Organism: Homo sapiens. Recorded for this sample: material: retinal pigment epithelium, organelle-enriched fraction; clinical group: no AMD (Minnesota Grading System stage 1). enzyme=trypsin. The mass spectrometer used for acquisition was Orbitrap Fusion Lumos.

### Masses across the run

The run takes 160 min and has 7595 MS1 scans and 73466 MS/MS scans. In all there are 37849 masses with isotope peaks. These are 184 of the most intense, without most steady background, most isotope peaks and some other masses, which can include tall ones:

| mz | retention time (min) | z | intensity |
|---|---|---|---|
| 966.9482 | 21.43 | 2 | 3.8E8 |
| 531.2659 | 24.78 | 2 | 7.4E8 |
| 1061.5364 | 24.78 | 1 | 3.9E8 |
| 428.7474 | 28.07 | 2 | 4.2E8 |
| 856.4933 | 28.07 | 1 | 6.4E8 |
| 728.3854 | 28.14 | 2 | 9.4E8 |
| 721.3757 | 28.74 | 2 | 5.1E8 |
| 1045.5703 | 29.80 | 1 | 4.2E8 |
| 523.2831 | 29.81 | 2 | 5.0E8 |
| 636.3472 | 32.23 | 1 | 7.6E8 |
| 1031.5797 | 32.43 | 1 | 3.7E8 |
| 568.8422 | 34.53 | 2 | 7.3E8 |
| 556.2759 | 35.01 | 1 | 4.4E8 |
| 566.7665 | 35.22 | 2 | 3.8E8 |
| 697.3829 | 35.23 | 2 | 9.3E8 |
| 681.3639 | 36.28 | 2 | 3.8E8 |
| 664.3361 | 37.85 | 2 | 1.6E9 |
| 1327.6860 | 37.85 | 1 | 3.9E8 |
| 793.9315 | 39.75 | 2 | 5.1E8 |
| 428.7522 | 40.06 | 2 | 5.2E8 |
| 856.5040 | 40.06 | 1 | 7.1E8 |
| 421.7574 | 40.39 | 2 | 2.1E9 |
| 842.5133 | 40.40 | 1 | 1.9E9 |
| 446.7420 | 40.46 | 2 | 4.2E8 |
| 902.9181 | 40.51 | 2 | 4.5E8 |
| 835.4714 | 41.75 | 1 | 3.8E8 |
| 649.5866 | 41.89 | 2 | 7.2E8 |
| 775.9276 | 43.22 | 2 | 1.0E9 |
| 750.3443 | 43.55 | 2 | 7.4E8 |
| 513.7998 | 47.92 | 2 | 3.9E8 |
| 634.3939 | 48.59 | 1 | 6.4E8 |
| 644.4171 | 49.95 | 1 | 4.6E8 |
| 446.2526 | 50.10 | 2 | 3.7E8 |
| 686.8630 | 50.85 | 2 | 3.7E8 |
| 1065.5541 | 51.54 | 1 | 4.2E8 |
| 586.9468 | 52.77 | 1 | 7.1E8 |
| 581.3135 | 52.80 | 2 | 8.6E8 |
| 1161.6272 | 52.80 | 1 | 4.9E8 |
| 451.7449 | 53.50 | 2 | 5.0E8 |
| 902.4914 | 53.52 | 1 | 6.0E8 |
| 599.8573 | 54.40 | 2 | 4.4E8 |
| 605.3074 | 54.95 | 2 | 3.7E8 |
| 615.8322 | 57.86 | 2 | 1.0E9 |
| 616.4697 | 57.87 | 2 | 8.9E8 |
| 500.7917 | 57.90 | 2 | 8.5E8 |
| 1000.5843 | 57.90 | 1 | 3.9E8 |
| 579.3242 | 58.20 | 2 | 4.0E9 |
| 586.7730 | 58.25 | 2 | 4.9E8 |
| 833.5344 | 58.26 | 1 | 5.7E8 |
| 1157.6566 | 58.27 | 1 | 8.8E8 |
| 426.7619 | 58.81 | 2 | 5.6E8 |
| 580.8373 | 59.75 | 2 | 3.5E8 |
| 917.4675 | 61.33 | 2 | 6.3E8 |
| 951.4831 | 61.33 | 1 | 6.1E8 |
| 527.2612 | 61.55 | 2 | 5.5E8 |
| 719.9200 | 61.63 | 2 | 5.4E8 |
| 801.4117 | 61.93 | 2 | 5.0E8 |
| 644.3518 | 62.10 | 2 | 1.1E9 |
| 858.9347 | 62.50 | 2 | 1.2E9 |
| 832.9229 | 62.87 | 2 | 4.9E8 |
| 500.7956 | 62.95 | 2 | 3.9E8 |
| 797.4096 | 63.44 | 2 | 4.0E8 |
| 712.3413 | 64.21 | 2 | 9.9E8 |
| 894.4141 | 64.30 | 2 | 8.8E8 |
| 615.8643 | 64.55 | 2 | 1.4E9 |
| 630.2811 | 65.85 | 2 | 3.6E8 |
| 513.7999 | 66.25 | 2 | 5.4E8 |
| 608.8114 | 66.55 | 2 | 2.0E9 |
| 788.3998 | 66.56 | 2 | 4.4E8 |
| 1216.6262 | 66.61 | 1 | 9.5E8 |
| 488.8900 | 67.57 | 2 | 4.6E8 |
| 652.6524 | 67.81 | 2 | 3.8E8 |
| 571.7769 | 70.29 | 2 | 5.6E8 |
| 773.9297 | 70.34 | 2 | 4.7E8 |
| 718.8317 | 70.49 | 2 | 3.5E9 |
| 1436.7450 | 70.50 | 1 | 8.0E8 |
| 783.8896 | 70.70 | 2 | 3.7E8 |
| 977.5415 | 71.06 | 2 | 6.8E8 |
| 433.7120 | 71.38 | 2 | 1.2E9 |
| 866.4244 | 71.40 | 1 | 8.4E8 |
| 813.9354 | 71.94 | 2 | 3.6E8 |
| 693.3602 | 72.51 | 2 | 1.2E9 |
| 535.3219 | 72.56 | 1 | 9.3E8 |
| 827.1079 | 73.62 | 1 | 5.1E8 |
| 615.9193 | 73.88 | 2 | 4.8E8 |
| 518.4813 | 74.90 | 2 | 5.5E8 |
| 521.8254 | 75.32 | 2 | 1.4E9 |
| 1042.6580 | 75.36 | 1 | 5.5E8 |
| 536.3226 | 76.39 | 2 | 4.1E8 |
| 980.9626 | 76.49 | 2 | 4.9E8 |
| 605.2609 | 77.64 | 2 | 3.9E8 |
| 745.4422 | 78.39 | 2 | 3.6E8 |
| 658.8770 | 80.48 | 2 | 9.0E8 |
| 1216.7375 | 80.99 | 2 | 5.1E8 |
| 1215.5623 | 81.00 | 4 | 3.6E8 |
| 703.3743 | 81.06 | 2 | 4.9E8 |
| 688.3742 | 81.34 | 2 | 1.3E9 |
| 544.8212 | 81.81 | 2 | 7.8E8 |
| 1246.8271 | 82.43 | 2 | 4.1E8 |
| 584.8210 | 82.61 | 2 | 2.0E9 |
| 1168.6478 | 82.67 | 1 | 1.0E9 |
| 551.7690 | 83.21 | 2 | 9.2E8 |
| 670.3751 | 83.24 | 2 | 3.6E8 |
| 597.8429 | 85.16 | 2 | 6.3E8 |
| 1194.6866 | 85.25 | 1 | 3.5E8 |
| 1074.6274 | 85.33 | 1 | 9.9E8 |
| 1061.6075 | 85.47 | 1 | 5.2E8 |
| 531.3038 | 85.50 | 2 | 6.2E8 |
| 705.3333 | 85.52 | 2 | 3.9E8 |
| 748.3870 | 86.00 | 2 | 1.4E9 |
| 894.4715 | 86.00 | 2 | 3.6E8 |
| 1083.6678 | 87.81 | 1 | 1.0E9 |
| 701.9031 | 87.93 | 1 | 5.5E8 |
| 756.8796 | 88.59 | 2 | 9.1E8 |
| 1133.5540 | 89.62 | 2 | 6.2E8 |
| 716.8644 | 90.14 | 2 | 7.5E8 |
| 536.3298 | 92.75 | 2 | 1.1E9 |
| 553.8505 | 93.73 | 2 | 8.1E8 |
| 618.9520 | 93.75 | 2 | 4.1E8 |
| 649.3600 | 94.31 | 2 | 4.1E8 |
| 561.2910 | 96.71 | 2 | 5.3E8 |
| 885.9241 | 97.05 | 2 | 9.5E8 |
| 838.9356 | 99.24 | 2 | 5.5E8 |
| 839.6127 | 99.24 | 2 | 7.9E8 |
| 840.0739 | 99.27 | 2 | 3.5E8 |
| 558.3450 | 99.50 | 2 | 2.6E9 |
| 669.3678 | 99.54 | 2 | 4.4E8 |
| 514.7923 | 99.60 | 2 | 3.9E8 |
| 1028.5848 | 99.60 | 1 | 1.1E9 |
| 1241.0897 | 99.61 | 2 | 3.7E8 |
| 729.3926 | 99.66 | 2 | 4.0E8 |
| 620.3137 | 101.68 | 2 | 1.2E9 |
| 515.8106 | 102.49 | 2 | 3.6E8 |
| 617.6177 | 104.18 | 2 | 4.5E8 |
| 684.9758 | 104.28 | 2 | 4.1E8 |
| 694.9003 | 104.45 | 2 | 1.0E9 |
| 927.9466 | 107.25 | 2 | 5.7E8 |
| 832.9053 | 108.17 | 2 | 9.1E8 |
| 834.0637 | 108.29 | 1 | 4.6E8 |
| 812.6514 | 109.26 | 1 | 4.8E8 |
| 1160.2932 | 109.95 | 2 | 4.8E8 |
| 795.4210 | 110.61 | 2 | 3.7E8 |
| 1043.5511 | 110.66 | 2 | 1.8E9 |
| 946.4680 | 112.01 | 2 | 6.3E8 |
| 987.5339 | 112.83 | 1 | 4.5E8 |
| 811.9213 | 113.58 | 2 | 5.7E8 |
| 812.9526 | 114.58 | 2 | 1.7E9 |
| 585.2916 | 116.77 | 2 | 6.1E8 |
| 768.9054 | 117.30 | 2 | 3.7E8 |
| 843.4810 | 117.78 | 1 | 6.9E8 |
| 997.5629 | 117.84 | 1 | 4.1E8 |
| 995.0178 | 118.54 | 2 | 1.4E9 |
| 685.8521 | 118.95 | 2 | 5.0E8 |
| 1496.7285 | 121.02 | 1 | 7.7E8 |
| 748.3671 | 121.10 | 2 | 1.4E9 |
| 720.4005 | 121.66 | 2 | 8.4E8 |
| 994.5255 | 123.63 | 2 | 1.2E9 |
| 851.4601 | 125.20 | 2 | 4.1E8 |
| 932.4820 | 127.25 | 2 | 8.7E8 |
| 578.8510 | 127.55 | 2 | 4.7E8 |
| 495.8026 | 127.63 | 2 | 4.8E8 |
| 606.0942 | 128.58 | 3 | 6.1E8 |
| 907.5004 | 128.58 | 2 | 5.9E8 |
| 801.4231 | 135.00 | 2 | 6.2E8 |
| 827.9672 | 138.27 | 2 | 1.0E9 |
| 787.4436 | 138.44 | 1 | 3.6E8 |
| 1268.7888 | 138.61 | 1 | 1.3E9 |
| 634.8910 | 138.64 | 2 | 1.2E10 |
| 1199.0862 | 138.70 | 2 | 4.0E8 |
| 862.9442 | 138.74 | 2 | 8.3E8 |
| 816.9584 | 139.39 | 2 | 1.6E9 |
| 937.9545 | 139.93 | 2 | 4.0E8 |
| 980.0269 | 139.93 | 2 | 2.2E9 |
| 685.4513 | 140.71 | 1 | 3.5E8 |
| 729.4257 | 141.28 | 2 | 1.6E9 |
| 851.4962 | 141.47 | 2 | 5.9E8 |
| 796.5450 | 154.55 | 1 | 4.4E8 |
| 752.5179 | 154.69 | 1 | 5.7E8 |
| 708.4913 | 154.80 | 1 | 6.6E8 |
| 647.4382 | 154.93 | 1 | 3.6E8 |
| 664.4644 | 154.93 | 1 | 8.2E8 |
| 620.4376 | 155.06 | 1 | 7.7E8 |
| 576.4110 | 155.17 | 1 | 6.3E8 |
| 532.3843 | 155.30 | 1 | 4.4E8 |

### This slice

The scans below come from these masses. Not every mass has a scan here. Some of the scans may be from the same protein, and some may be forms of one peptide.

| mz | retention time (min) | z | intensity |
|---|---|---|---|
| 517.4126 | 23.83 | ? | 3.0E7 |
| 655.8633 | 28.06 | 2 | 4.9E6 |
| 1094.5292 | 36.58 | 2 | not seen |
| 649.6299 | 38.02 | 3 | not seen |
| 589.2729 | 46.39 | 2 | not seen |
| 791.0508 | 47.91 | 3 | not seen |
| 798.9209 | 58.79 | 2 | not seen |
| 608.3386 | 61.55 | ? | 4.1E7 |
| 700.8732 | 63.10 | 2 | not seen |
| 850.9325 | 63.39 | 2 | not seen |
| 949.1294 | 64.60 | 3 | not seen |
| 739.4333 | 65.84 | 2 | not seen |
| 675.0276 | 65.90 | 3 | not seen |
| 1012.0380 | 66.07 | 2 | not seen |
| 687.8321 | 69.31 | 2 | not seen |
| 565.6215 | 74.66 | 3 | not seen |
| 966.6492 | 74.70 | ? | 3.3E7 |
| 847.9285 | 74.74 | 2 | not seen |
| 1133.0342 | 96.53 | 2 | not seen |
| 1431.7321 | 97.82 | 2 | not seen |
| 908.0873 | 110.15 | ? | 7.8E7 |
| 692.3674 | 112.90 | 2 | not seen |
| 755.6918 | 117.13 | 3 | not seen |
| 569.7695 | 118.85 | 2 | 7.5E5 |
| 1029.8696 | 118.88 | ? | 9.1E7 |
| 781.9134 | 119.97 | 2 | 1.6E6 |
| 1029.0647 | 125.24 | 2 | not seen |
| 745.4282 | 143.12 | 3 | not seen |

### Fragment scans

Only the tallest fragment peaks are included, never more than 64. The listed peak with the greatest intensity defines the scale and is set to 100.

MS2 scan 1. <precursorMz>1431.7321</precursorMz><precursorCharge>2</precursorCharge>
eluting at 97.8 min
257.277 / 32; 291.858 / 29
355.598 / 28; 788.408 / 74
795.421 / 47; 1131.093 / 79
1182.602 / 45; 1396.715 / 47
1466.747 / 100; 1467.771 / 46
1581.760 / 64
Likeliest peptide: MLEIDPQKVNIN(+0.98)GGAVSLGHPIGMSGAR
Certainty: possible, 60%
Next best: something unlisted (possible, 40%)
From: Acetyl-CoA acetyltransferase, mitochondrial (ACAT1, P24752), if the peptide is right
Assigned peaks:
- 788.408: y8
- 1182.602: y12
- 1466.747: y16
- 1581.760: y17 +N(+0.98)
- 1131.093: y23 2+
- 1396.715: b12

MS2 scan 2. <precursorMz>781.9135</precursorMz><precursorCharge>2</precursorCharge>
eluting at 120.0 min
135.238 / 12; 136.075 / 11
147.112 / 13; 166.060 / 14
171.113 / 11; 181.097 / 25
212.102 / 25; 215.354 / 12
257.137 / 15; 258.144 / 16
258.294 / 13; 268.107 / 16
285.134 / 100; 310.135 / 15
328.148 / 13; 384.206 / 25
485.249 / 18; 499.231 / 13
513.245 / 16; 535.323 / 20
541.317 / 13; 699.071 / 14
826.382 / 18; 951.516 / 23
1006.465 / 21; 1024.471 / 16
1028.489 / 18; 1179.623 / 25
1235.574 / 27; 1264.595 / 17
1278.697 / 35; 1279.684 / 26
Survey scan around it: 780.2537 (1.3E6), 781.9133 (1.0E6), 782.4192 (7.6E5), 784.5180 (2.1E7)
Likeliest peptide: FHVDISLTDFIQK
Certainty: confident, 99%
From: Lysine--tRNA ligase (KARS1, Q15046)
Assigned peaks:
- 147.112: y1 +K
- 535.323: y4 +FIQ
- 951.516: y8
- 1179.623: y10 +DI
- 1278.697: y11 +V
- 285.134: b2 +FH
- 384.206: b3 +V
- 499.231: b4 +D
- 1028.489: b9
- 258.144: y2-NH3
- 257.137: a2

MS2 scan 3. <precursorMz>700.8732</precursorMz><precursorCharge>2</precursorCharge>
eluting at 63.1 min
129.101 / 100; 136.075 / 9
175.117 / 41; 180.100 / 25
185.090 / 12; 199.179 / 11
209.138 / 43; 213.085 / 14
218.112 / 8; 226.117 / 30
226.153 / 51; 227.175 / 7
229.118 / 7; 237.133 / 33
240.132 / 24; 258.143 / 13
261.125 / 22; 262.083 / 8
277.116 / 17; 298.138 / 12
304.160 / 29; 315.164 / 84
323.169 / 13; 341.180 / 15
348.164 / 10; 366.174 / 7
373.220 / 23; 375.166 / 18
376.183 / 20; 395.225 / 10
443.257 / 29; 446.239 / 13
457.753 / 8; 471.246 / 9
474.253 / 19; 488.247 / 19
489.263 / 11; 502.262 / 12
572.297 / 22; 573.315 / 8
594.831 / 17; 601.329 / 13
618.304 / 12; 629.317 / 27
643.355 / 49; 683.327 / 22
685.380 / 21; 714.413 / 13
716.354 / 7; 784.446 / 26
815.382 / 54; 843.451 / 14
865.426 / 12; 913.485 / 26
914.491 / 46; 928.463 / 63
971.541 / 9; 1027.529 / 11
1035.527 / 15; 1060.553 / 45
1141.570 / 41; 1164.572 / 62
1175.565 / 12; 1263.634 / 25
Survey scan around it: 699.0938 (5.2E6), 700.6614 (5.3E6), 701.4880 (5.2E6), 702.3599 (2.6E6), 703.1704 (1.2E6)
Likeliest peptide: DPKFEVIEKPQA
Certainty: confident, 99%
From: ATP synthase peripheral stalk subunit F6, mitochondrial (ATP5PF, P18859)
Assigned peaks:
- 218.112: y2 +QA
- 315.164: y3 +P
- 443.257: y4 +K
- 572.297: y5 +E
- 685.380: y6 +I
- 784.446: y7 +V
- 913.485: y8 +E
- 1060.553: y9 +F
- 594.831: y10 2+ +K
- 643.355: y11 2+ +P
- 213.085: b2 +DP
- 341.180: b3 +K
- 488.247: b4 +F
- 716.354: b6 +EV
- 298.138: y3-NH3
- 323.169: b3-H2O
- 185.090: a2
- 373.220: int. PKF
- 376.183: int. FEV
- 489.263: int. FEVI
- 502.262: int. PKFE
- 601.329: int. PKFEV
- 714.413: int. PKFEVI

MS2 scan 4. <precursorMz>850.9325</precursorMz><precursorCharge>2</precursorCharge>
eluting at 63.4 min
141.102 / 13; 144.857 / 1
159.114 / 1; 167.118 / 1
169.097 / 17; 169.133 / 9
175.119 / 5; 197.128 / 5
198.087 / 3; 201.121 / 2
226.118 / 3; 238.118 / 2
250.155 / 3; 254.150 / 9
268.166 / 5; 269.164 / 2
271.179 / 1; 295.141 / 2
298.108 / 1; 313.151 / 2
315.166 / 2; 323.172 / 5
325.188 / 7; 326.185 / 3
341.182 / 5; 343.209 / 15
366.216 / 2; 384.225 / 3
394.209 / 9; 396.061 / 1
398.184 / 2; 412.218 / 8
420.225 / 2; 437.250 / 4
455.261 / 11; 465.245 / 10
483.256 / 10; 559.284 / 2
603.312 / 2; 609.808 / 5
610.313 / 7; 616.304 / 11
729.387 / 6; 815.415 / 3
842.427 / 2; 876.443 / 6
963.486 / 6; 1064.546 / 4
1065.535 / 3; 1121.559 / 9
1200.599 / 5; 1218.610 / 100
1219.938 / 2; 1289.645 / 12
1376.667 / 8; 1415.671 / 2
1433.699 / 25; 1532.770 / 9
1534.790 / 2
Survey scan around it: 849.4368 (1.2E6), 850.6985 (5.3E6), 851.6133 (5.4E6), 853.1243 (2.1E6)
Likeliest peptide: APVGSAPGTSFLGSEPAR
Certainty: confident, 99%
From: Phytanoyl-CoA dioxygenase domain-containing protein 1 (PHYHD1, Q5SRE7)
Assigned peaks:
- 175.119: y1 +R
- 343.209: y3 +PA
- 559.284: y5 +SE
- 616.304: y6 +G
- 729.387: y7 +L
- 963.486: y9 +SF
- 1064.546: y10 +T
- 1121.559: y11 +G
- 1218.610: y12 +P
- 609.808: y12 2+
- 1289.645: y13 +A
- 1376.667: y14 +S
- 1433.699: y15 +G
- 1532.770: y16 +V
- 815.415: y17 2+ +P
- 169.097: b2 +AP
- 268.166: b3 +V
- 325.188: b4 +G
- 412.218: b5 +S
- 483.256: b6 +A
- 326.185: y3-NH3
- 1200.599: y12-H2O
- 250.155: b3-H2O
- 394.209: b5-H2O
- 465.245: b6-H2O
- 141.102: a2
- 384.225: a5
- 455.261: a6
- 842.427: parent-NH3 2+
- 169.133: int. PV-CO
- 197.128: int. PV
- 226.118: int. APG
- 254.150: int. PVG
- 313.151: int. GSAP
- 315.166: int. VGSA
- 341.182: int. PVGS
- 603.312: int. PGTSFL
- 610.313: y12 2+ isotope

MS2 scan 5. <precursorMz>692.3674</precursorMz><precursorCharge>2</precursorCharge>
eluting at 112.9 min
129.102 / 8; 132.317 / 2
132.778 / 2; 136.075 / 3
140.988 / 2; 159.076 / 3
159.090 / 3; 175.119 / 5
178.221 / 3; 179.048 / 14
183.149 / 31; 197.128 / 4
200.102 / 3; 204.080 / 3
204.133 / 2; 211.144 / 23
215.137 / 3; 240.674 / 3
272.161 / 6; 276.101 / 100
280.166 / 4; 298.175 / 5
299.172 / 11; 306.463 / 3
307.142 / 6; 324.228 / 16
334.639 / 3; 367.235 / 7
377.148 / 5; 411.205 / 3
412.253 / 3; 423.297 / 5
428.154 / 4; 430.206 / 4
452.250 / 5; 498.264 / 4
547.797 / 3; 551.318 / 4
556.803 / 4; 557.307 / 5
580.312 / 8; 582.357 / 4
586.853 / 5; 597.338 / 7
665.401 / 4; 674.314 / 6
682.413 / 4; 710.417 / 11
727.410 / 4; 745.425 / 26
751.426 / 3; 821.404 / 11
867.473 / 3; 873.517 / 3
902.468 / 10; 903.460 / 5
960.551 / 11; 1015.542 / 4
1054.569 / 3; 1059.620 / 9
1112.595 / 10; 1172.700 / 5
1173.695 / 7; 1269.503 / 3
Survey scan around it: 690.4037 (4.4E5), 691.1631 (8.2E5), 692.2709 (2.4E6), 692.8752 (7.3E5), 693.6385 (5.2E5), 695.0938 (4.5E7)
Likeliest peptide: QAVLGAGLPISTPC(+57.02)
Certainty: confident, 98%
From: Acetyl-CoA acetyltransferase, mitochondrial (ACAT1, P24752)
Assigned peaks:
- 179.048: y1 +C(+57.02)
- 276.101: y2 +P
- 377.148: y3 +T
- 674.314: y6 +PIS
- 200.102: b2 +QA
- 299.172: b3 +V
- 412.253: b4 +L
- 597.338: b7 +GAG
- 710.417: b8 +L
- 452.250: b5-NH3
- 580.312: b7-NH3
- 280.166: int. PIS-H2O
- 298.175: int. PIS
- 324.228: int. LPI

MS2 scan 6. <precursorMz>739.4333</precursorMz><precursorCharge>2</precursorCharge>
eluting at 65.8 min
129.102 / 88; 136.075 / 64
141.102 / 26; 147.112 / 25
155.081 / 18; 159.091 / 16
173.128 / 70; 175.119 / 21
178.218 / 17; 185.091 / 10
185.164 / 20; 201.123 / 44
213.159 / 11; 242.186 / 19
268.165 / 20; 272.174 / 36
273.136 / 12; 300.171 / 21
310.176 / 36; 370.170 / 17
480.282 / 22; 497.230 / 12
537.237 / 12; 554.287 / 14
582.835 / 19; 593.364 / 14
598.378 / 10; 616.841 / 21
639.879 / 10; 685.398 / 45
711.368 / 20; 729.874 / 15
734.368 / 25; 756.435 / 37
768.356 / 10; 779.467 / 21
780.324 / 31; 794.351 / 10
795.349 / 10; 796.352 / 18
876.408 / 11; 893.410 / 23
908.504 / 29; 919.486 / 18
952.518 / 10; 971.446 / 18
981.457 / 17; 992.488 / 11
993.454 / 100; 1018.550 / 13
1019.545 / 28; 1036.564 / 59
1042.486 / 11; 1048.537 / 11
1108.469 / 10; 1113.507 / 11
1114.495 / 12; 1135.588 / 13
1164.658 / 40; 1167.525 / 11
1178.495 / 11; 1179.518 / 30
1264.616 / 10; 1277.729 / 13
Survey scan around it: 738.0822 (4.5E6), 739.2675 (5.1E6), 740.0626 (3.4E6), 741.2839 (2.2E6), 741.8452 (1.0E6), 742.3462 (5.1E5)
Likeliest peptide: SIIKQESVLGLYK
Certainty: confident, 99%
From: Mitochondrial basic amino acids transporter (SLC25A29, Q8N8R3)
Assigned peaks:
- 147.112: y1 +K
- 310.176: y2 +Y
- 480.282: y4 +GL
- 593.364: y5 +L
- 779.467: y7 +SV
- 908.504: y8 +E
- 1036.564: y9 +Q
- 1164.658: y10 +K
- 582.835: y10 2+
- 201.123: b2 +SI
- 129.102: y1-H2O
- 1018.550: y9-H2O
- 1019.545: y9-NH3
- 173.128: a2
- 136.075: imm Y

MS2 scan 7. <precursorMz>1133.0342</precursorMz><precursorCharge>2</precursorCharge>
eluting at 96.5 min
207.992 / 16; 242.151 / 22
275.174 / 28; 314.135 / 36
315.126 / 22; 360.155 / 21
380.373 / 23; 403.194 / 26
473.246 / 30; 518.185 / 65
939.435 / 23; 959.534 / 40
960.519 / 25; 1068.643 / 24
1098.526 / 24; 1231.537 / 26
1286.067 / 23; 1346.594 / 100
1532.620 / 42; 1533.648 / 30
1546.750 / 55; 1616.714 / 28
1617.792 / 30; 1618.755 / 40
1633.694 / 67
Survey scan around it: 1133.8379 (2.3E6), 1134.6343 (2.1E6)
Likeliest peptide: QGEYGLASIC(+57.02)N(-17.03)GGGGASAMLIQK
Certainty: unlikely, 30%
Next best: something unlisted (likely, 70%)
From: Acetyl-CoA acetyltransferase, mitochondrial (ACAT1, P24752), if the peptide is right
Assigned peaks:
- 275.174: y2 +QK
- 1346.594: y14
- 1546.750: y16 +SI
- 1617.792: y17 +A
- 315.126: b3 +QGE
- 1633.694: b18
- 518.185: b5-NH3
- 242.151: int. IQ

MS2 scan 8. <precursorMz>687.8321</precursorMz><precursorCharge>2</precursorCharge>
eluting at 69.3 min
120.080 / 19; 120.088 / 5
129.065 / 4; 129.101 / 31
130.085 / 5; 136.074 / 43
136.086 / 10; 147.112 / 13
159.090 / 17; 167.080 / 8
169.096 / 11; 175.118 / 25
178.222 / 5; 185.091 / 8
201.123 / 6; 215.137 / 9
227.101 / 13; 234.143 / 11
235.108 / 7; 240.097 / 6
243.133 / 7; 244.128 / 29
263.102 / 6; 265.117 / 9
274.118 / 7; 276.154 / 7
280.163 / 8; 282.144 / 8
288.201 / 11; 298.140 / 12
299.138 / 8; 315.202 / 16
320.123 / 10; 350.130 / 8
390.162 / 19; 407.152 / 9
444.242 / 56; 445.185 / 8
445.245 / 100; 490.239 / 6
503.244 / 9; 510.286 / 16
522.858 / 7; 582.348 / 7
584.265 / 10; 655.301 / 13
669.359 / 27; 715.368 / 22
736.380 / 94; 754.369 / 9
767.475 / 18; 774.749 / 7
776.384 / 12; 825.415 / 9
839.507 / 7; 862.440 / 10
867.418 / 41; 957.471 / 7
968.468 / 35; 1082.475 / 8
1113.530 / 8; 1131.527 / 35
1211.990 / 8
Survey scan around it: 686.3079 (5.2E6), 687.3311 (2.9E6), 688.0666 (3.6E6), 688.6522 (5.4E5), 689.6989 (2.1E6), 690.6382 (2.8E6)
Likeliest peptide: SGVYTMPEYLSK
Certainty: confident, 99%
From: Sodium/myo-inositol cotransporter (SLC5A3, P53794)
Assigned peaks:
- 147.112: y1 +K
- 234.143: y2 +S
- 510.286: y4 +YL
- 736.380: y6 +PE
- 867.418: y7 +M
- 968.468: y8 +T
- 1131.527: y9 +Y
- 244.128: b3 +SGV
- 129.101: y1-H2O
- 130.085: y1-NH3
- 390.162: int. PEY
- 503.244: int. PEYL
- 136.074: imm Y

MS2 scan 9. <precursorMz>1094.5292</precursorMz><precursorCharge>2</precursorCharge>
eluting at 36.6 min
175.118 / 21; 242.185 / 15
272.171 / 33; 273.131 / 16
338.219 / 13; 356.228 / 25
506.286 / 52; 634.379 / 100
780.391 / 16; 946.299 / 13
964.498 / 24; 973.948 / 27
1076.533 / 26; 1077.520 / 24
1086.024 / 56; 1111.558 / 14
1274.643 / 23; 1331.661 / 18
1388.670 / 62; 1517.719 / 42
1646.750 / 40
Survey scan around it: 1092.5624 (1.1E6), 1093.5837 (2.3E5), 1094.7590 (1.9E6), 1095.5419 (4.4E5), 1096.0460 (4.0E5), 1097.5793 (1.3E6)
Likeliest peptide: LKNWEEGGYFNTDKPHPR
Certainty: confident, 99%
From: Fatty acid CoA ligase Acsl3 (ACSL3, O95573)
Assigned peaks:
- 175.118: y1 +R
- 272.171: y2 +P
- 506.286: y4 +PH
- 634.379: y5 +K
- 964.498: y8 +NTD
- 1111.558: y9 +F
- 1274.643: y10 +Y
- 1331.661: y11 +G
- 1388.670: y12 +G
- 1517.719: y13 +E
- 1646.750: y14 +E
- 973.948: y16 2+ +NW
- 242.185: b2 +LK
- 356.228: b3 +N
- 1077.520: b9
- 338.219: b3-H2O
- 1086.024: parent-NH3 2+

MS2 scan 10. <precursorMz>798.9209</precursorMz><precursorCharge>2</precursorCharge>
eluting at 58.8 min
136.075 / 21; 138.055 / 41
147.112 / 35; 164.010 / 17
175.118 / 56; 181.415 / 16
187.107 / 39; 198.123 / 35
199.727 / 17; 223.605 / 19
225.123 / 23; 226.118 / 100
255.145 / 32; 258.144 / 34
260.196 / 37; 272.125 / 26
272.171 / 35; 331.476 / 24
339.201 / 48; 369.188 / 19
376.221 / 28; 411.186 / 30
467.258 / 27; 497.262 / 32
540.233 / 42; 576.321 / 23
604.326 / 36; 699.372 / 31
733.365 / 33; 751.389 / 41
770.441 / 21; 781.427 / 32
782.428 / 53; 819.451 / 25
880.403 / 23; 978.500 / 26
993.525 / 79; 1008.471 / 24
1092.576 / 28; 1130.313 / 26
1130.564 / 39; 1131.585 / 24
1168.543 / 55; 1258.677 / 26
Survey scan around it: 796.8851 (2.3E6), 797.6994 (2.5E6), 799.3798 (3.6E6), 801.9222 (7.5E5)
Likeliest peptide: PQLQHFIEVETQK
Certainty: confident, 99%
From: Mitochondrial import inner membrane translocase subunit Tim8 A (TIMM8A, O60220)
Assigned peaks:
- 147.112: y1 +K
- 376.221: y3 +TQ
- 733.365: y6 +EVE
- 1130.564: y9 +HFI
- 226.118: b2 +PQ
- 339.201: b3 +L
- 467.258: b4 +Q
- 604.326: b5 +H
- 751.389: b6 +F
- 993.525: b8 +IE
- 497.262: b8 2+
- 1092.576: b9 +V
- 258.144: y2-NH3
- 198.123: a2
- 576.321: a5

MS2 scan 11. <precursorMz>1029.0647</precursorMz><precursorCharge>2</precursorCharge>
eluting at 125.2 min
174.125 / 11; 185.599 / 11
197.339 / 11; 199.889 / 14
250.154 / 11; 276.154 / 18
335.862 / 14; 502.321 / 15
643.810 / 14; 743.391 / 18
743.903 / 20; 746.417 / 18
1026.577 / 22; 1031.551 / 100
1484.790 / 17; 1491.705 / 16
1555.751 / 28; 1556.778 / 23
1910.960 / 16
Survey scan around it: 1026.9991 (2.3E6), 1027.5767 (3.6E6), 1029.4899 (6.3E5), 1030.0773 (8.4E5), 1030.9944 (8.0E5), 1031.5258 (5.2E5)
Likeliest peptide: AREYLIGLDPENLALLEK
Certainty: probable, 90%
From: Peroxisomal carnitine O-octanoyltransferase (CROT, Q9UKG9)
Assigned peaks:
- 276.154: y2 +EK
- 502.321: y4 +LL
- 1026.577: y9
- 746.417: b6
- 1031.551: b9 +GLD

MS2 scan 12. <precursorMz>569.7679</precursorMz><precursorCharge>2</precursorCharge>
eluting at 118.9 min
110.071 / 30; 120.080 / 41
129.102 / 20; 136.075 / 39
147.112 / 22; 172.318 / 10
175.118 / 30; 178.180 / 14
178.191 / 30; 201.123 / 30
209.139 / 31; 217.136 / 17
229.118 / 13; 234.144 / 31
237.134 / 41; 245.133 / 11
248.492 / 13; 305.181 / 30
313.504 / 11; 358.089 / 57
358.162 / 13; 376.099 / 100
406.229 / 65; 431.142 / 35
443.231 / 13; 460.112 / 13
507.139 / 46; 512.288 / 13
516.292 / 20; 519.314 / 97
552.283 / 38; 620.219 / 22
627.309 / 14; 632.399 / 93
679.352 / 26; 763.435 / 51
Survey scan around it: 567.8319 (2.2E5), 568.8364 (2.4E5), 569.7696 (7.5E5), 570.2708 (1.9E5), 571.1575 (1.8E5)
Likeliest peptide: C(+39.99)TMMLLTASK
Certainty: likely, 65%
Next best: something unlisted (unlikely, 35%)
From: Alpha-catulin (CTNNAL1, Q9UBT7), if the peptide is right
Assigned peaks:
- 147.112: y1 +K
- 234.144: y2 +S
- 305.181: y3 +A
- 406.229: y4 +T
- 519.314: y5 +L
- 632.399: y6 +L
- 763.435: y7 +M
- 376.099: b3 +C(+39.99)TM
- 507.139: b4 +M
- 620.219: b5 +L
- 129.102: y1-H2O
- 358.089: b3-H2O
- 217.136: int. ML-CO
- 245.133: int. ML

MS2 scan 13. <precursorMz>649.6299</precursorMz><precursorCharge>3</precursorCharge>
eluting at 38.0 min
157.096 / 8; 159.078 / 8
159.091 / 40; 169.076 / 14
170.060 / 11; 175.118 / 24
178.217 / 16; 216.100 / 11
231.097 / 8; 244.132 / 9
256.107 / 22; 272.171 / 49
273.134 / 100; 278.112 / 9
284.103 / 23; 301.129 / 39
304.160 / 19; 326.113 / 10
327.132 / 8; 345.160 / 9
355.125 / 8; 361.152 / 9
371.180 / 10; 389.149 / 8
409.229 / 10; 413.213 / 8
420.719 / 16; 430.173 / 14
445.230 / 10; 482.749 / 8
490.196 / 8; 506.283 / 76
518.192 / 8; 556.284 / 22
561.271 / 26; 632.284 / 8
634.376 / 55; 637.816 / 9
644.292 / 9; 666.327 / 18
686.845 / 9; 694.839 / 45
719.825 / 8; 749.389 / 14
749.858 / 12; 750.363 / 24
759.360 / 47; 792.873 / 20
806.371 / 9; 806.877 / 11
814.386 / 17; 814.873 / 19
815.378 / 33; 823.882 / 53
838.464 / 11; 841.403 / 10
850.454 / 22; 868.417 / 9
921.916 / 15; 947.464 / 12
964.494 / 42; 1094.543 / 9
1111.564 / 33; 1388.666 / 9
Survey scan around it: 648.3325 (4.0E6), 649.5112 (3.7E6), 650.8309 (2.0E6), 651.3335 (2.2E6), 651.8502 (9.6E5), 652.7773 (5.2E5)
Relative to scan 9, this peptide measures about 241.18 Da lighter. Recurring here: scan 9's y1, y2, y4, y5, y8, y9 and y12.
Likeliest peptide: NWEEGGYFNTDKPHPR
Certainty: confident, 99%
From: Fatty acid CoA ligase Acsl3 (ACSL3, O95573)
Assigned peaks:
- 175.118: y1 +R
- 272.171: y2 +P
- 409.229: y3 +H
- 506.283: y4 +P
- 634.376: y5 +K
- 850.454: y7 +TD
- 964.494: y8 +N
- 482.749: y8 2+
- 1111.564: y9 +F
- 556.284: y9 2+
- 637.816: y10 2+ +Y
- 666.327: y11 2+ +G
- 1388.666: y12 +G
- 694.839: y12 2+
- 759.360: y13 2+ +E
- 823.882: y14 2+ +E
- 301.129: b2 +NW
- 430.173: b3 +E
- 947.464: y8-NH3
- 1094.543: y9-NH3
- 750.363: y13-H2O 2+
- 814.873: y14-H2O 2+
- 284.103: b2-NH3
- 273.134: a2
- 278.112: int. GGY
- 159.091: imm W
- 815.378: y14-H2O 2+ isotope

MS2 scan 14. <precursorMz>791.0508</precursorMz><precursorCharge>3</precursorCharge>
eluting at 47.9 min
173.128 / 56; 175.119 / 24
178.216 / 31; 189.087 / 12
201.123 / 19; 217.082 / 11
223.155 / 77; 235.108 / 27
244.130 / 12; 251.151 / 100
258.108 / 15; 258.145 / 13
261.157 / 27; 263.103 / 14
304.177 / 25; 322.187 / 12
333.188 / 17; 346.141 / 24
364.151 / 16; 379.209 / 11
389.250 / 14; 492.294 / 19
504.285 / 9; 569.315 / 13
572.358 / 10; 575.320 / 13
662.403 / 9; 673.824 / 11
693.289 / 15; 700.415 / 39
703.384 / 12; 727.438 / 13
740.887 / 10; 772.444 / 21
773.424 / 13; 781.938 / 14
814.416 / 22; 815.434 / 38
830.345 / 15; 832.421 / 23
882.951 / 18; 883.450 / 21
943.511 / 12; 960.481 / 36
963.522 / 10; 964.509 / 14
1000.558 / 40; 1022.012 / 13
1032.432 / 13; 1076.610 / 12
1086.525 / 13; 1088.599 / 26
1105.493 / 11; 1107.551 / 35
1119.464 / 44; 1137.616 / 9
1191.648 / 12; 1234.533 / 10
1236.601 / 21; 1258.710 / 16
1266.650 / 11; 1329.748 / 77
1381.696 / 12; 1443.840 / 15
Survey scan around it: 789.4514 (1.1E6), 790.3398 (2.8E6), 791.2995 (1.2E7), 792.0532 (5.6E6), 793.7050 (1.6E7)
Likeliest peptide: SLENYHFVDEHGKDQGINIR
Certainty: confident, 99%
From: Clathrin interactor 1 (CLINT1, Q14677)
Assigned peaks:
- 175.119: y1 +R
- 572.358: y5
- 700.415: y6 +Q
- 815.434: y7 +D
- 1000.558: y9 +GK
- 1137.616: y10 +H
- 569.315: y10 2+
- 1266.650: y11 +E
- 1381.696: y12 +D
- 740.887: y13 2+ +V
- 814.416: y14 2+ +F
- 882.951: y15 2+ +H
- 201.123: b2 +SL
- 1105.493: b9
- 1234.533: b10 +E
- 364.151: b6-NH3 2+
- 173.128: a2
- 883.450: y15 2+ isotope
Another precursor seems to contribute: HLAGLGLTEAIDKNK [z=2] - b2 251.151, y2 261.157, b3 322.187, b4 379.209, y3 389.250, b5 492.294, b7 662.403, b11 1076.610, y10 1088.599, b12 1191.648, y12 1258.710, y13 1329.748

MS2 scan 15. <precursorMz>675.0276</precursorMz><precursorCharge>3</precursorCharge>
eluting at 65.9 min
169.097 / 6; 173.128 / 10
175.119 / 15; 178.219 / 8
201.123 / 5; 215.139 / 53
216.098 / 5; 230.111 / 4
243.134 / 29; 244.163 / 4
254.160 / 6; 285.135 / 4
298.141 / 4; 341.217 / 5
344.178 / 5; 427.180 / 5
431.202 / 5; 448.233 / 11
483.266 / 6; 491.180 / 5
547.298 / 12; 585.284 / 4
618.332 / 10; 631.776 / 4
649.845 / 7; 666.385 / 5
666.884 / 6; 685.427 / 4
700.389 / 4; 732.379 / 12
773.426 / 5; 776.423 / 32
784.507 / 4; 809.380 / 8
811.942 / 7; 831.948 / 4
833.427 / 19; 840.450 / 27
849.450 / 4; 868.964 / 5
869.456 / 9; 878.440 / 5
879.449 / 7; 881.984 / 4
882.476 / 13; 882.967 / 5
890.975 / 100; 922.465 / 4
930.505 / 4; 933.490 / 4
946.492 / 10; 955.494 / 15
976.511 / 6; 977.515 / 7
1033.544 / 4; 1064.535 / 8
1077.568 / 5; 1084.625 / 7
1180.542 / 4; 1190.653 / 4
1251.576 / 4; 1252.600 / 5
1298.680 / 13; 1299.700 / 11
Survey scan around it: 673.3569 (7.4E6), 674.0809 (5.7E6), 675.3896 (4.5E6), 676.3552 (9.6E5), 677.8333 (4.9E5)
Likeliest peptide: LETGAPRPPATVTNAVSWR
Certainty: confident, 99%
From: AP-1 complex subunit mu-1 (AP1M1, Q9BXS5)
Assigned peaks:
- 175.119: y1 +R
- 448.233: y3 +SW
- 547.298: y4 +V
- 618.332: y5 +A
- 732.379: y6 +N
- 833.427: y7 +T
- 1033.544: y9 +TV
- 1298.680: y12 +PPA
- 649.845: y12 2+
- 776.423: y14 2+ +PR
- 811.942: y15 2+ +A
- 840.450: y16 2+ +G
- 890.975: y17 2+ +T
- 955.494: y18 2+ +E
- 243.134: b2 +LE
- 344.178: b3 +T
- 1190.653: b12
- 831.948: b17 2+
- 431.202: y3-NH3
- 946.492: y18-H2O 2+
- 215.139: a2
- 169.097: int. AP
- 173.128: int. TV-CO
- 201.123: int. TV
- 216.098: int. TN
- 230.111: int. TGA
- 254.160: int. PR

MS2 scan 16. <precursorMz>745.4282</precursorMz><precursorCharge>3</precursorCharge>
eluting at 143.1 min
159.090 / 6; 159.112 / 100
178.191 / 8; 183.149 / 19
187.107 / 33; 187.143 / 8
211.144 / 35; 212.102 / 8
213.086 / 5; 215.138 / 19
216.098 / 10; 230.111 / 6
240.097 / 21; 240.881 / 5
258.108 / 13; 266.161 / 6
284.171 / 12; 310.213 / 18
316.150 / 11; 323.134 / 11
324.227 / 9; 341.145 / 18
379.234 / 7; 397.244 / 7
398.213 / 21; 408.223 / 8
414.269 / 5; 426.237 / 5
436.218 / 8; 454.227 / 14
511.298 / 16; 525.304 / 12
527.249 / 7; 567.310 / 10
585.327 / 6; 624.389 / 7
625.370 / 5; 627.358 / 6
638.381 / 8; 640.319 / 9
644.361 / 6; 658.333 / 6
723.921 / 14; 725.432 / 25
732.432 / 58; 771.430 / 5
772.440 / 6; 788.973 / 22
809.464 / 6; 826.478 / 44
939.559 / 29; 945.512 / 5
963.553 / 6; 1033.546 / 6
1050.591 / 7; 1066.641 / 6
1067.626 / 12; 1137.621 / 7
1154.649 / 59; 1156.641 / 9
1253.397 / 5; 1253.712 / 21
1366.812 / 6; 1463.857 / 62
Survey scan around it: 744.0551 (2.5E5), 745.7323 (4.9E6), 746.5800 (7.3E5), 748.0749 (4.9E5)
Likeliest peptide: SVEQTLLPLVSQITTLINHK
Certainty: confident, 99%
From: Alpha-catulin (CTNNAL1, Q9UBT7)
Assigned peaks:
- 284.171: y2 +HK
- 398.213: y3 +N
- 511.298: y4 +I
- 725.432: y6 +TL
- 826.478: y7 +T
- 939.559: y8 +I
- 1067.626: y9 +Q
- 1154.649: y10 +S
- 1253.712: y11 +V
- 627.358: y11 2+
- 1366.812: y12 +L
- 1463.857: y13 +P
- 732.432: y13 2+
- 788.973: y14 2+ +L
- 187.107: b2 +SV
- 316.150: b3 +E
- 658.333: b6 +QTL
- 771.430: b7 +L
- 266.161: y2-H2O
- 1050.591: y9-NH3
- 525.304: y9-H2O 2+
- 1137.621: y10-NH3
- 723.921: y13-NH3 2+
- 527.249: b5-H2O
- 963.553: b9-H2O
- 159.112: a2
- 183.149: int. LP-CO
- 187.143: int. TL-CO
- 211.144: int. LP
- 212.102: int. QT-H2O
- 215.138: int. TL
- 216.098: int. SQ
- 230.111: int. QT
- 240.097: int. EQ-H2O
- 258.108: int. EQ
- 310.213: int. PLV
- 324.227: int. LLP
- 397.244: int. PLVS
- 638.381: int. PLVSQI

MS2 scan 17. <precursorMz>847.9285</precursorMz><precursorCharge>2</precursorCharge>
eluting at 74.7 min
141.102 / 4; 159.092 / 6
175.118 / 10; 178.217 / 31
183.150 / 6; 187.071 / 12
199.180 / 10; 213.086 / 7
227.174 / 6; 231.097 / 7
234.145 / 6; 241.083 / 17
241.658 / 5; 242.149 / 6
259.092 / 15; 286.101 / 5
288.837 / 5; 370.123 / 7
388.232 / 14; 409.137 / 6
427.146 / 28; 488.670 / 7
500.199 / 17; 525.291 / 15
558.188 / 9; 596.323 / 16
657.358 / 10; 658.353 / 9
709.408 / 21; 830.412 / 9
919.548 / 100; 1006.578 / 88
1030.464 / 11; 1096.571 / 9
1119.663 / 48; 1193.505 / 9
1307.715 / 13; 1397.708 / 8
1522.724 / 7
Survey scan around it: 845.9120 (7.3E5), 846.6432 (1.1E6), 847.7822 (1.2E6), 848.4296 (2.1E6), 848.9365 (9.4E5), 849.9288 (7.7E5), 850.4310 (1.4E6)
Likeliest peptide: EEEGMLSPILAHGGVR
Certainty: confident, 99%
From: AP-1 complex subunit mu-1 (AP1M1, Q9BXS5)
Assigned peaks:
- 175.118: y1 +R
- 388.232: y4 +GGV
- 525.291: y5 +H
- 596.323: y6 +A
- 709.408: y7 +L
- 919.548: y9 +PI
- 1006.578: y10 +S
- 1119.663: y11 +L
- 1307.715: y13 +GM
- 259.092: b2 +EE
- 241.083: b2-H2O
- 370.123: b3-H2O
- 427.146: b4-H2O
- 558.188: b5-H2O
- 231.097: a2
- 187.071: int. EG
- 199.180: int. IL-CO
- 227.174: int. IL

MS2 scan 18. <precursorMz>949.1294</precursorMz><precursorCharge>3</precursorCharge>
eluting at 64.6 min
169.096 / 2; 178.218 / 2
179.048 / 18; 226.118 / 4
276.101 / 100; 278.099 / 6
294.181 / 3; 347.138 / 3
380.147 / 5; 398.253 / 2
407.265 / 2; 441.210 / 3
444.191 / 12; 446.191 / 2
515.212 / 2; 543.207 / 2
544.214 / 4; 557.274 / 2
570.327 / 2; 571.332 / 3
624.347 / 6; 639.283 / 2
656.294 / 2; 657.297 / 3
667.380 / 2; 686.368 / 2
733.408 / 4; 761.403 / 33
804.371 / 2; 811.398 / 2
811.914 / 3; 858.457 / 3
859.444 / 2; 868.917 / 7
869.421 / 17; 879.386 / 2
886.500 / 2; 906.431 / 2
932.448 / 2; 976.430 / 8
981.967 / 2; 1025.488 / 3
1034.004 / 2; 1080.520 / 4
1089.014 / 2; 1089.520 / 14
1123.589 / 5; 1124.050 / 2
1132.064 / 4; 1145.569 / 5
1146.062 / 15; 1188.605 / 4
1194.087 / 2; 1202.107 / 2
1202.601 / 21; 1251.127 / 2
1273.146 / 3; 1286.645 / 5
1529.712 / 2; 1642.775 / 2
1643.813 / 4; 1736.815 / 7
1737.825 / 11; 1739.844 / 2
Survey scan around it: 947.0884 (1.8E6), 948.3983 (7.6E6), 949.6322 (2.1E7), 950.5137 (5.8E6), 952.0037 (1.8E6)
Likeliest peptide: IVEKESVKC(+57.02)AQYWPTDDQEMLFK selected as M+1
Certainty: possible, 45%
Next best: QPAGSRASGSLQEKDAAFGGTHEGPGGFK selected as M+1 (unlikely, 10%); something unlisted (possible, 45%)
From: Tyrosine-protein phosphatase non-receptor type 2 (PTPN2, P17706), if the peptide is right
Assigned peaks (first sequence):
- 294.181: y2 +FK
- 407.265: y3 +L
- 686.368: b6
- 811.398: b13 2+
- 1025.488: b17 2+
- 1089.520: b18 2+ +Q
- 1080.520: b18-H2O 2+

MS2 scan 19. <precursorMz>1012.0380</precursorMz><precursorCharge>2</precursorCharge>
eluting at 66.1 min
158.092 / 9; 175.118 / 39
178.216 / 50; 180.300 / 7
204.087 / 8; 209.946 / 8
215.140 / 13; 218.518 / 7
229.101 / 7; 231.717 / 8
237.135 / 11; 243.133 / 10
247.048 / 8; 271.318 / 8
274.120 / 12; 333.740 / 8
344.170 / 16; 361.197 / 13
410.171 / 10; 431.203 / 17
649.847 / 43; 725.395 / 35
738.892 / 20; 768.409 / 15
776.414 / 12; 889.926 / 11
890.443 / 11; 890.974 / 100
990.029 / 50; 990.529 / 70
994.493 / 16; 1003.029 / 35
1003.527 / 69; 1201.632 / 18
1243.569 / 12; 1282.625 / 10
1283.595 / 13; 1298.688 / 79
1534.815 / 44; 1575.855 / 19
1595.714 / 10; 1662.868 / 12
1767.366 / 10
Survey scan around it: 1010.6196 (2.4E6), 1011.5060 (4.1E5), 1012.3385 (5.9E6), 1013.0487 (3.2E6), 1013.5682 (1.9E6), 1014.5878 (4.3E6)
The same neutral mass as scan 15, in a different charge state and at about the same time. Shared peaks include scan 15's b2, y1, y12, y12 2+, y14 2+ and y17 2+.
Likeliest peptide: LETGAPRPPATVTNAVSWR
Certainty: confident, 99%
From: AP-1 complex subunit mu-1 (AP1M1, Q9BXS5)
Assigned peaks:
- 175.118: y1 +R
- 361.197: y2 +W
- 1201.632: y11
- 1298.688: y12 +P
- 649.847: y12 2+
- 776.414: y14 2+ +PR
- 890.974: y17 2+ +TGA
- 243.133: b2 +LE
- 725.395: b7
- 990.529: b10 +PPA
- 738.892: b15 2+
- 1575.855: b16 +V
- 1662.868: b17 +S
- 158.092: y1-NH3
- 344.170: y2-NH3
- 431.203: y3-NH3
- 1534.815: y14-NH3
- 215.140: a2
- 1003.029: parent-H2O 2+
- 1003.527: parent-NH3 2+
- 274.120: int. SW

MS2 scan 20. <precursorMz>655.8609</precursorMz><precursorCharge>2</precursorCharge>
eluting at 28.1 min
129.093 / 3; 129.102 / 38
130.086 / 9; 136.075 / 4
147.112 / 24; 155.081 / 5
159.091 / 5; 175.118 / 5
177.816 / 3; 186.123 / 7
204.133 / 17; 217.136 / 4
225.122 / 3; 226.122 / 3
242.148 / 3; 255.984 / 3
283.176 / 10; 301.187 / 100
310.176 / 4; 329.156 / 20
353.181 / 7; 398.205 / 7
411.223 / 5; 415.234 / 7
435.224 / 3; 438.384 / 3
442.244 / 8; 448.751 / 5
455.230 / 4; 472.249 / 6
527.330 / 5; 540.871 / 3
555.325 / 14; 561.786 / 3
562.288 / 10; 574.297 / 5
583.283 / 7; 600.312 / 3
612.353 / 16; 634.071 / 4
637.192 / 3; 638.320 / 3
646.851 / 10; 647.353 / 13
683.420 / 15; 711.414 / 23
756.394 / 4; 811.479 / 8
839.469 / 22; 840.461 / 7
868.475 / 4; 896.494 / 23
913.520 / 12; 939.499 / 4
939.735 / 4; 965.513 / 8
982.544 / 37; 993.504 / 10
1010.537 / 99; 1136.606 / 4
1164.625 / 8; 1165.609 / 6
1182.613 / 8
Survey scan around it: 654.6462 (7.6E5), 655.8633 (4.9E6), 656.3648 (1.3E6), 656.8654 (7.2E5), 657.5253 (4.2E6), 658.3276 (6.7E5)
Likeliest peptide: RGDIIGVQGNPGK
Certainty: confident, 99%
From: Lysine--tRNA ligase (KARS1, Q15046)
Assigned peaks:
- 147.112: y1 +K
- 204.133: y2 +G
- 301.187: y3 +P
- 415.234: y4 +N
- 472.249: y5 +G
- 600.312: y6 +Q
- 756.394: y8 +GV
- 329.156: b3 +RGD
- 442.244: b4 +I
- 555.325: b5 +I
- 612.353: b6 +G
- 711.414: b7 +V
- 839.469: b8 +Q
- 896.494: b9 +G
- 448.751: b9 2+
- 1010.537: b10 +N
- 1164.625: b12 +PG
- 129.102: y1-H2O
- 130.086: y1-NH3
- 186.123: y2-H2O
- 283.176: y3-H2O
- 398.205: y4-NH3
- 455.230: y5-NH3
- 583.283: y6-NH3
- 1136.606: y12-H2O
- 993.504: b10-NH3
- 574.297: b12-NH3 2+
- 527.330: a5
- 683.420: a7
- 811.479: a8
- 982.544: a10
- 646.851: parent-H2O 2+
- 647.353: parent-NH3 2+
- 155.081: int. PG

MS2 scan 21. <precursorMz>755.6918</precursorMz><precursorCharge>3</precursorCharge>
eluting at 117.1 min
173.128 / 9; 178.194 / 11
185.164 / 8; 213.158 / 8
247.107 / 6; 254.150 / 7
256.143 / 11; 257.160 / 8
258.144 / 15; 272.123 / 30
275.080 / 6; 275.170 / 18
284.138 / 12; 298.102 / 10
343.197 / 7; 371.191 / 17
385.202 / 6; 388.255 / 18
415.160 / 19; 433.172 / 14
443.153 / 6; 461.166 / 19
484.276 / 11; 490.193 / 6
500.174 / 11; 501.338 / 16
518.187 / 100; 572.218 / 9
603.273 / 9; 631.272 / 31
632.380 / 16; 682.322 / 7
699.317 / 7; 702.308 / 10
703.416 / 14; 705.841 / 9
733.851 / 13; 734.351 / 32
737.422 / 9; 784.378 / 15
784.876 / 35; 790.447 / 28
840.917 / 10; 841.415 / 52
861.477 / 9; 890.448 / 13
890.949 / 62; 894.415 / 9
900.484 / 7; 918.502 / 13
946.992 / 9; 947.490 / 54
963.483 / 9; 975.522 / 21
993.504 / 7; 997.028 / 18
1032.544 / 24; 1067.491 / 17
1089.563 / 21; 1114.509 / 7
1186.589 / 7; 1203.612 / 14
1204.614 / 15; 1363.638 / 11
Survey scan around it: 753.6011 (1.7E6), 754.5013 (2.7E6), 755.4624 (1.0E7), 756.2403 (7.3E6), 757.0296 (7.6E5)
Likeliest peptide: (-17.03)-QGEYGLASIC(+57.02)NGGGGASAMLIQK
Certainty: confident, 99%
From: Acetyl-CoA acetyltransferase, mitochondrial (ACAT1, P24752)
Assigned peaks:
- 275.170: y2 +QK
- 388.255: y3 +I
- 501.338: y4 +L
- 632.380: y5 +M
- 703.416: y6 +A
- 790.447: y7 +S
- 861.477: y8 +A
- 918.502: y9 +G
- 975.522: y10 +G
- 1032.544: y11 +G
- 1089.563: y12 +G
- 1203.612: y13 +N
- 1363.638: y14 +C(+57.02)
- 682.322: y14 2+
- 298.102: b3 +(-17.03)-QGE
- 461.166: b4 +Y
- 518.187: b5 +G
- 631.272: b6 +L
- 702.308: b7 +A
- 257.160: y2-H2O
- 258.144: y2-NH3
- 900.484: y9-H2O
- 1186.589: y13-NH3
- 443.153: b4-H2O
- 500.174: b5-H2O
- 433.172: a4
- 490.193: a5
- 603.273: a6
- 275.080: int. C(+57.02)N
- 1204.614: y13 isotope
Another precursor seems to contribute: GDVVIVLTGWRPGSGFTNTMR [z=3] - b3 272.123, b4 371.191, b5 484.276, y10 1067.491

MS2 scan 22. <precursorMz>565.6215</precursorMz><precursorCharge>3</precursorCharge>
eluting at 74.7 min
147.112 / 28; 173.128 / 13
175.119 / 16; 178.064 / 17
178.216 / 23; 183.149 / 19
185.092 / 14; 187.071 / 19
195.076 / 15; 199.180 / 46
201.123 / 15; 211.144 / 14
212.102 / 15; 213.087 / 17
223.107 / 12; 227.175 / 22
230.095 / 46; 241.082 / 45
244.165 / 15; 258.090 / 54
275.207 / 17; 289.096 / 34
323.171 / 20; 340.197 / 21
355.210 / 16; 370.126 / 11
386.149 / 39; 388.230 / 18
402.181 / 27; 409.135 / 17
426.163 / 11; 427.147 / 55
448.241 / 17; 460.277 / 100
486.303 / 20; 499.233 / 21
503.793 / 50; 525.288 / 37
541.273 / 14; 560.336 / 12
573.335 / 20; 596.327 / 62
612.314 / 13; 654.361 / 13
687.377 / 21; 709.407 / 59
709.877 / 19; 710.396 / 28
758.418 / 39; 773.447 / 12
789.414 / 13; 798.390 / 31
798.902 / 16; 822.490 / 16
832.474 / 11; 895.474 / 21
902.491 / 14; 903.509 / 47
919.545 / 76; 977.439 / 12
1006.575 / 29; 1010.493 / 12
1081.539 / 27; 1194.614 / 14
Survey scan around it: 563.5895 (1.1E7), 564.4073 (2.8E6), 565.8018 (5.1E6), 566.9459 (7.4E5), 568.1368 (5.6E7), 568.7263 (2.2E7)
Same neutral mass as scan 17, at another charge and at about the same time. Shared peaks include that scan's y1, y4, y5, y6, y7, y9 and y10.
Likeliest peptide: EEEGMLSPILAHGGVR
Certainty: confident, 99%
From: AP-1 complex subunit mu-1 (AP1M1, Q9BXS5)
Assigned peaks:
- 175.119: y1 +R
- 388.230: y4 +GGV
- 525.288: y5 +H
- 596.327: y6 +A
- 709.407: y7 +L
- 355.210: y7 2+
- 822.490: y8 +I
- 919.545: y9 +P
- 460.277: y9 2+
- 1006.575: y10 +S
- 503.793: y10 2+
- 560.336: y11 2+ +L
- 654.361: y13 2+ +GM
- 709.877: y14-H2O 2+
- 241.082: b2-H2O
- 370.126: b3-H2O
- 427.147: b4-H2O
- 173.128: int. LS-CO
- 183.149: int. PI-CO
- 185.092: int. SP
- 187.071: int. EG
- 199.180: int. IL-CO
- 201.123: int. LS
- 211.144: int. PI
- 227.175: int. IL

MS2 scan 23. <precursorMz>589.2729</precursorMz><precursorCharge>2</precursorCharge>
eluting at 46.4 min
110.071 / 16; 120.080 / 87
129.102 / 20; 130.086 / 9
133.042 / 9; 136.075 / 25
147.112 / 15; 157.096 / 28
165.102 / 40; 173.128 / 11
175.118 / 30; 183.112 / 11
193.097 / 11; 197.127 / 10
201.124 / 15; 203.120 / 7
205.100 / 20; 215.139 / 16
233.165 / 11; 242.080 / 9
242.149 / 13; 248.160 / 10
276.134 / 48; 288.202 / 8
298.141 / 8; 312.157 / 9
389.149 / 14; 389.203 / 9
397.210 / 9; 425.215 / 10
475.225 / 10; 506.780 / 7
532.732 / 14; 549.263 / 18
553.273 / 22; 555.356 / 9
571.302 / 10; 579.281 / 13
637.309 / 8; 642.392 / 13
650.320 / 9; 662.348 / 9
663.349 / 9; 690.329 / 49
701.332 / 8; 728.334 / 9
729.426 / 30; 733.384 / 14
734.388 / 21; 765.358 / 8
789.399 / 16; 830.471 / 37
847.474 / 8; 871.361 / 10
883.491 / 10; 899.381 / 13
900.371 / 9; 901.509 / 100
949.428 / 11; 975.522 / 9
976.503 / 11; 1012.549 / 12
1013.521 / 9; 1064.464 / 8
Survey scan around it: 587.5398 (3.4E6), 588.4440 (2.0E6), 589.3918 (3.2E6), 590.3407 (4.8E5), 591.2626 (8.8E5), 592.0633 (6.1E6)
Likeliest peptide: LDC(+57.02)VHQSYR
Certainty: confident, 99%
From: Mitochondrial basic amino acids transporter (SLC25A29, Q8N8R3)
Assigned peaks:
- 175.118: y1 +R
- 425.215: y3 +SY
- 553.273: y4 +Q
- 690.329: y5 +H
- 789.399: y6 +V
- 949.428: y7 +C(+57.02)
- 475.225: y7 2+
- 1064.464: y8 +D
- 532.732: y8 2+
- 389.149: b3 +LDC(+57.02)
- 201.124: a2
- 110.071: imm H
- 133.042: imm C(cam)
- 136.075: imm Y

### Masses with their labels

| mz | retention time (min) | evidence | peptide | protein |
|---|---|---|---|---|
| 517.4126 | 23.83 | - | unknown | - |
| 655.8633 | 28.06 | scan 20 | RGDIIGVQGNPGK | KARS1 |
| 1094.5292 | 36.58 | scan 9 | LKNWEEGGYFNTDKPHPR | ACSL3 |
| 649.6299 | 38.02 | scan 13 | NWEEGGYFNTDKPHPR | ACSL3 |
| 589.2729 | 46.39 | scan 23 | LDC(+57.02)VHQSYR | SLC25A29 |
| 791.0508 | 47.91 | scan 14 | SLENYHFVDEHGKDQGINIR | CLINT1 |
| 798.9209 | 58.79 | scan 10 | PQLQHFIEVETQK | TIMM8A |
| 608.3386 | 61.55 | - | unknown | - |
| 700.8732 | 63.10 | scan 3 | DPKFEVIEKPQA | ATP5PF |
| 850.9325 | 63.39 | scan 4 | APVGSAPGTSFLGSEPAR | PHYHD1 |
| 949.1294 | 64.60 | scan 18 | IVEKESVKC(+57.02)AQYWPTDDQEMLFK selected as M+1 (only a guess) | PTPN2, if the peptide is right |
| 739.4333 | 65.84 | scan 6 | SIIKQESVLGLYK | SLC25A29 |
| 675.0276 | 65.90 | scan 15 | LETGAPRPPATVTNAVSWR | AP1M1 |
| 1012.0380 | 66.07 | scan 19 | LETGAPRPPATVTNAVSWR | AP1M1 |
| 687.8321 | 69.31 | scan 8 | SGVYTMPEYLSK | SLC5A3 |
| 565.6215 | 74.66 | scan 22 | EEEGMLSPILAHGGVR | AP1M1 |
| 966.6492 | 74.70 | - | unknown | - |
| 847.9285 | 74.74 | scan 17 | EEEGMLSPILAHGGVR | AP1M1 |
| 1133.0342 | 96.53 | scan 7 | QGEYGLASIC(+57.02)N(-17.03)GGGGASAMLIQK (only a guess) | ACAT1, if the peptide is right |
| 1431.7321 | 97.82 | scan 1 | MLEIDPQKVNIN(+0.98)GGAVSLGHPIGMSGAR (uncertain) | ACAT1, if the peptide is right |
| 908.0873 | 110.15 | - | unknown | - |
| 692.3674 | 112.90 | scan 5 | QAVLGAGLPISTPC(+57.02) | ACAT1 |
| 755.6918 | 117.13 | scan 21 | (-17.03)-QGEYGLASIC(+57.02)NGGGGASAMLIQK | ACAT1 |
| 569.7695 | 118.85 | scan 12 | C(+39.99)TMMLLTASK (uncertain) | CTNNAL1, if the peptide is right |
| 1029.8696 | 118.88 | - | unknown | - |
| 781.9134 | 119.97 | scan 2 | FHVDISLTDFIQK | KARS1 |
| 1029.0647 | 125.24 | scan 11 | AREYLIGLDPENLALLEK | CROT |
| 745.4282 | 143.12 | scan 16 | SVEQTLLPLVSQITTLINHK | CTNNAL1 |

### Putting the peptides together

- Scans 2 and 20: 2 peptides of Lysine--tRNA ligase (KARS1, Q15046). These scans cover residues 99-111 and 178-190 of its 597 residues.
- Scans 5 and 21: 2 peptides of Acetyl-CoA acetyltransferase, mitochondrial (ACAT1, P24752). These scans cover residues 106-119 and 404-426 of its 427 residues. Scans 1 and 7 may belong here too.
- Scans 6 and 23: 2 peptides of Mitochondrial basic amino acids transporter (SLC25A29, Q8N8R3). These scans cover residues 48-60 and 232-240 of its 303 residues.
- Scans 9 and 13: 2 peptides of Fatty acid CoA ligase Acsl3 (ACSL3, O95573). These scans cover residues 508-525 of its 720 residues.
- Scans 15, 17, 19 and 22: 2 peptides of AP-1 complex subunit mu-1 (AP1M1, Q9BXS5). These scans cover residues 41-56 and 142-160 of its 423 residues.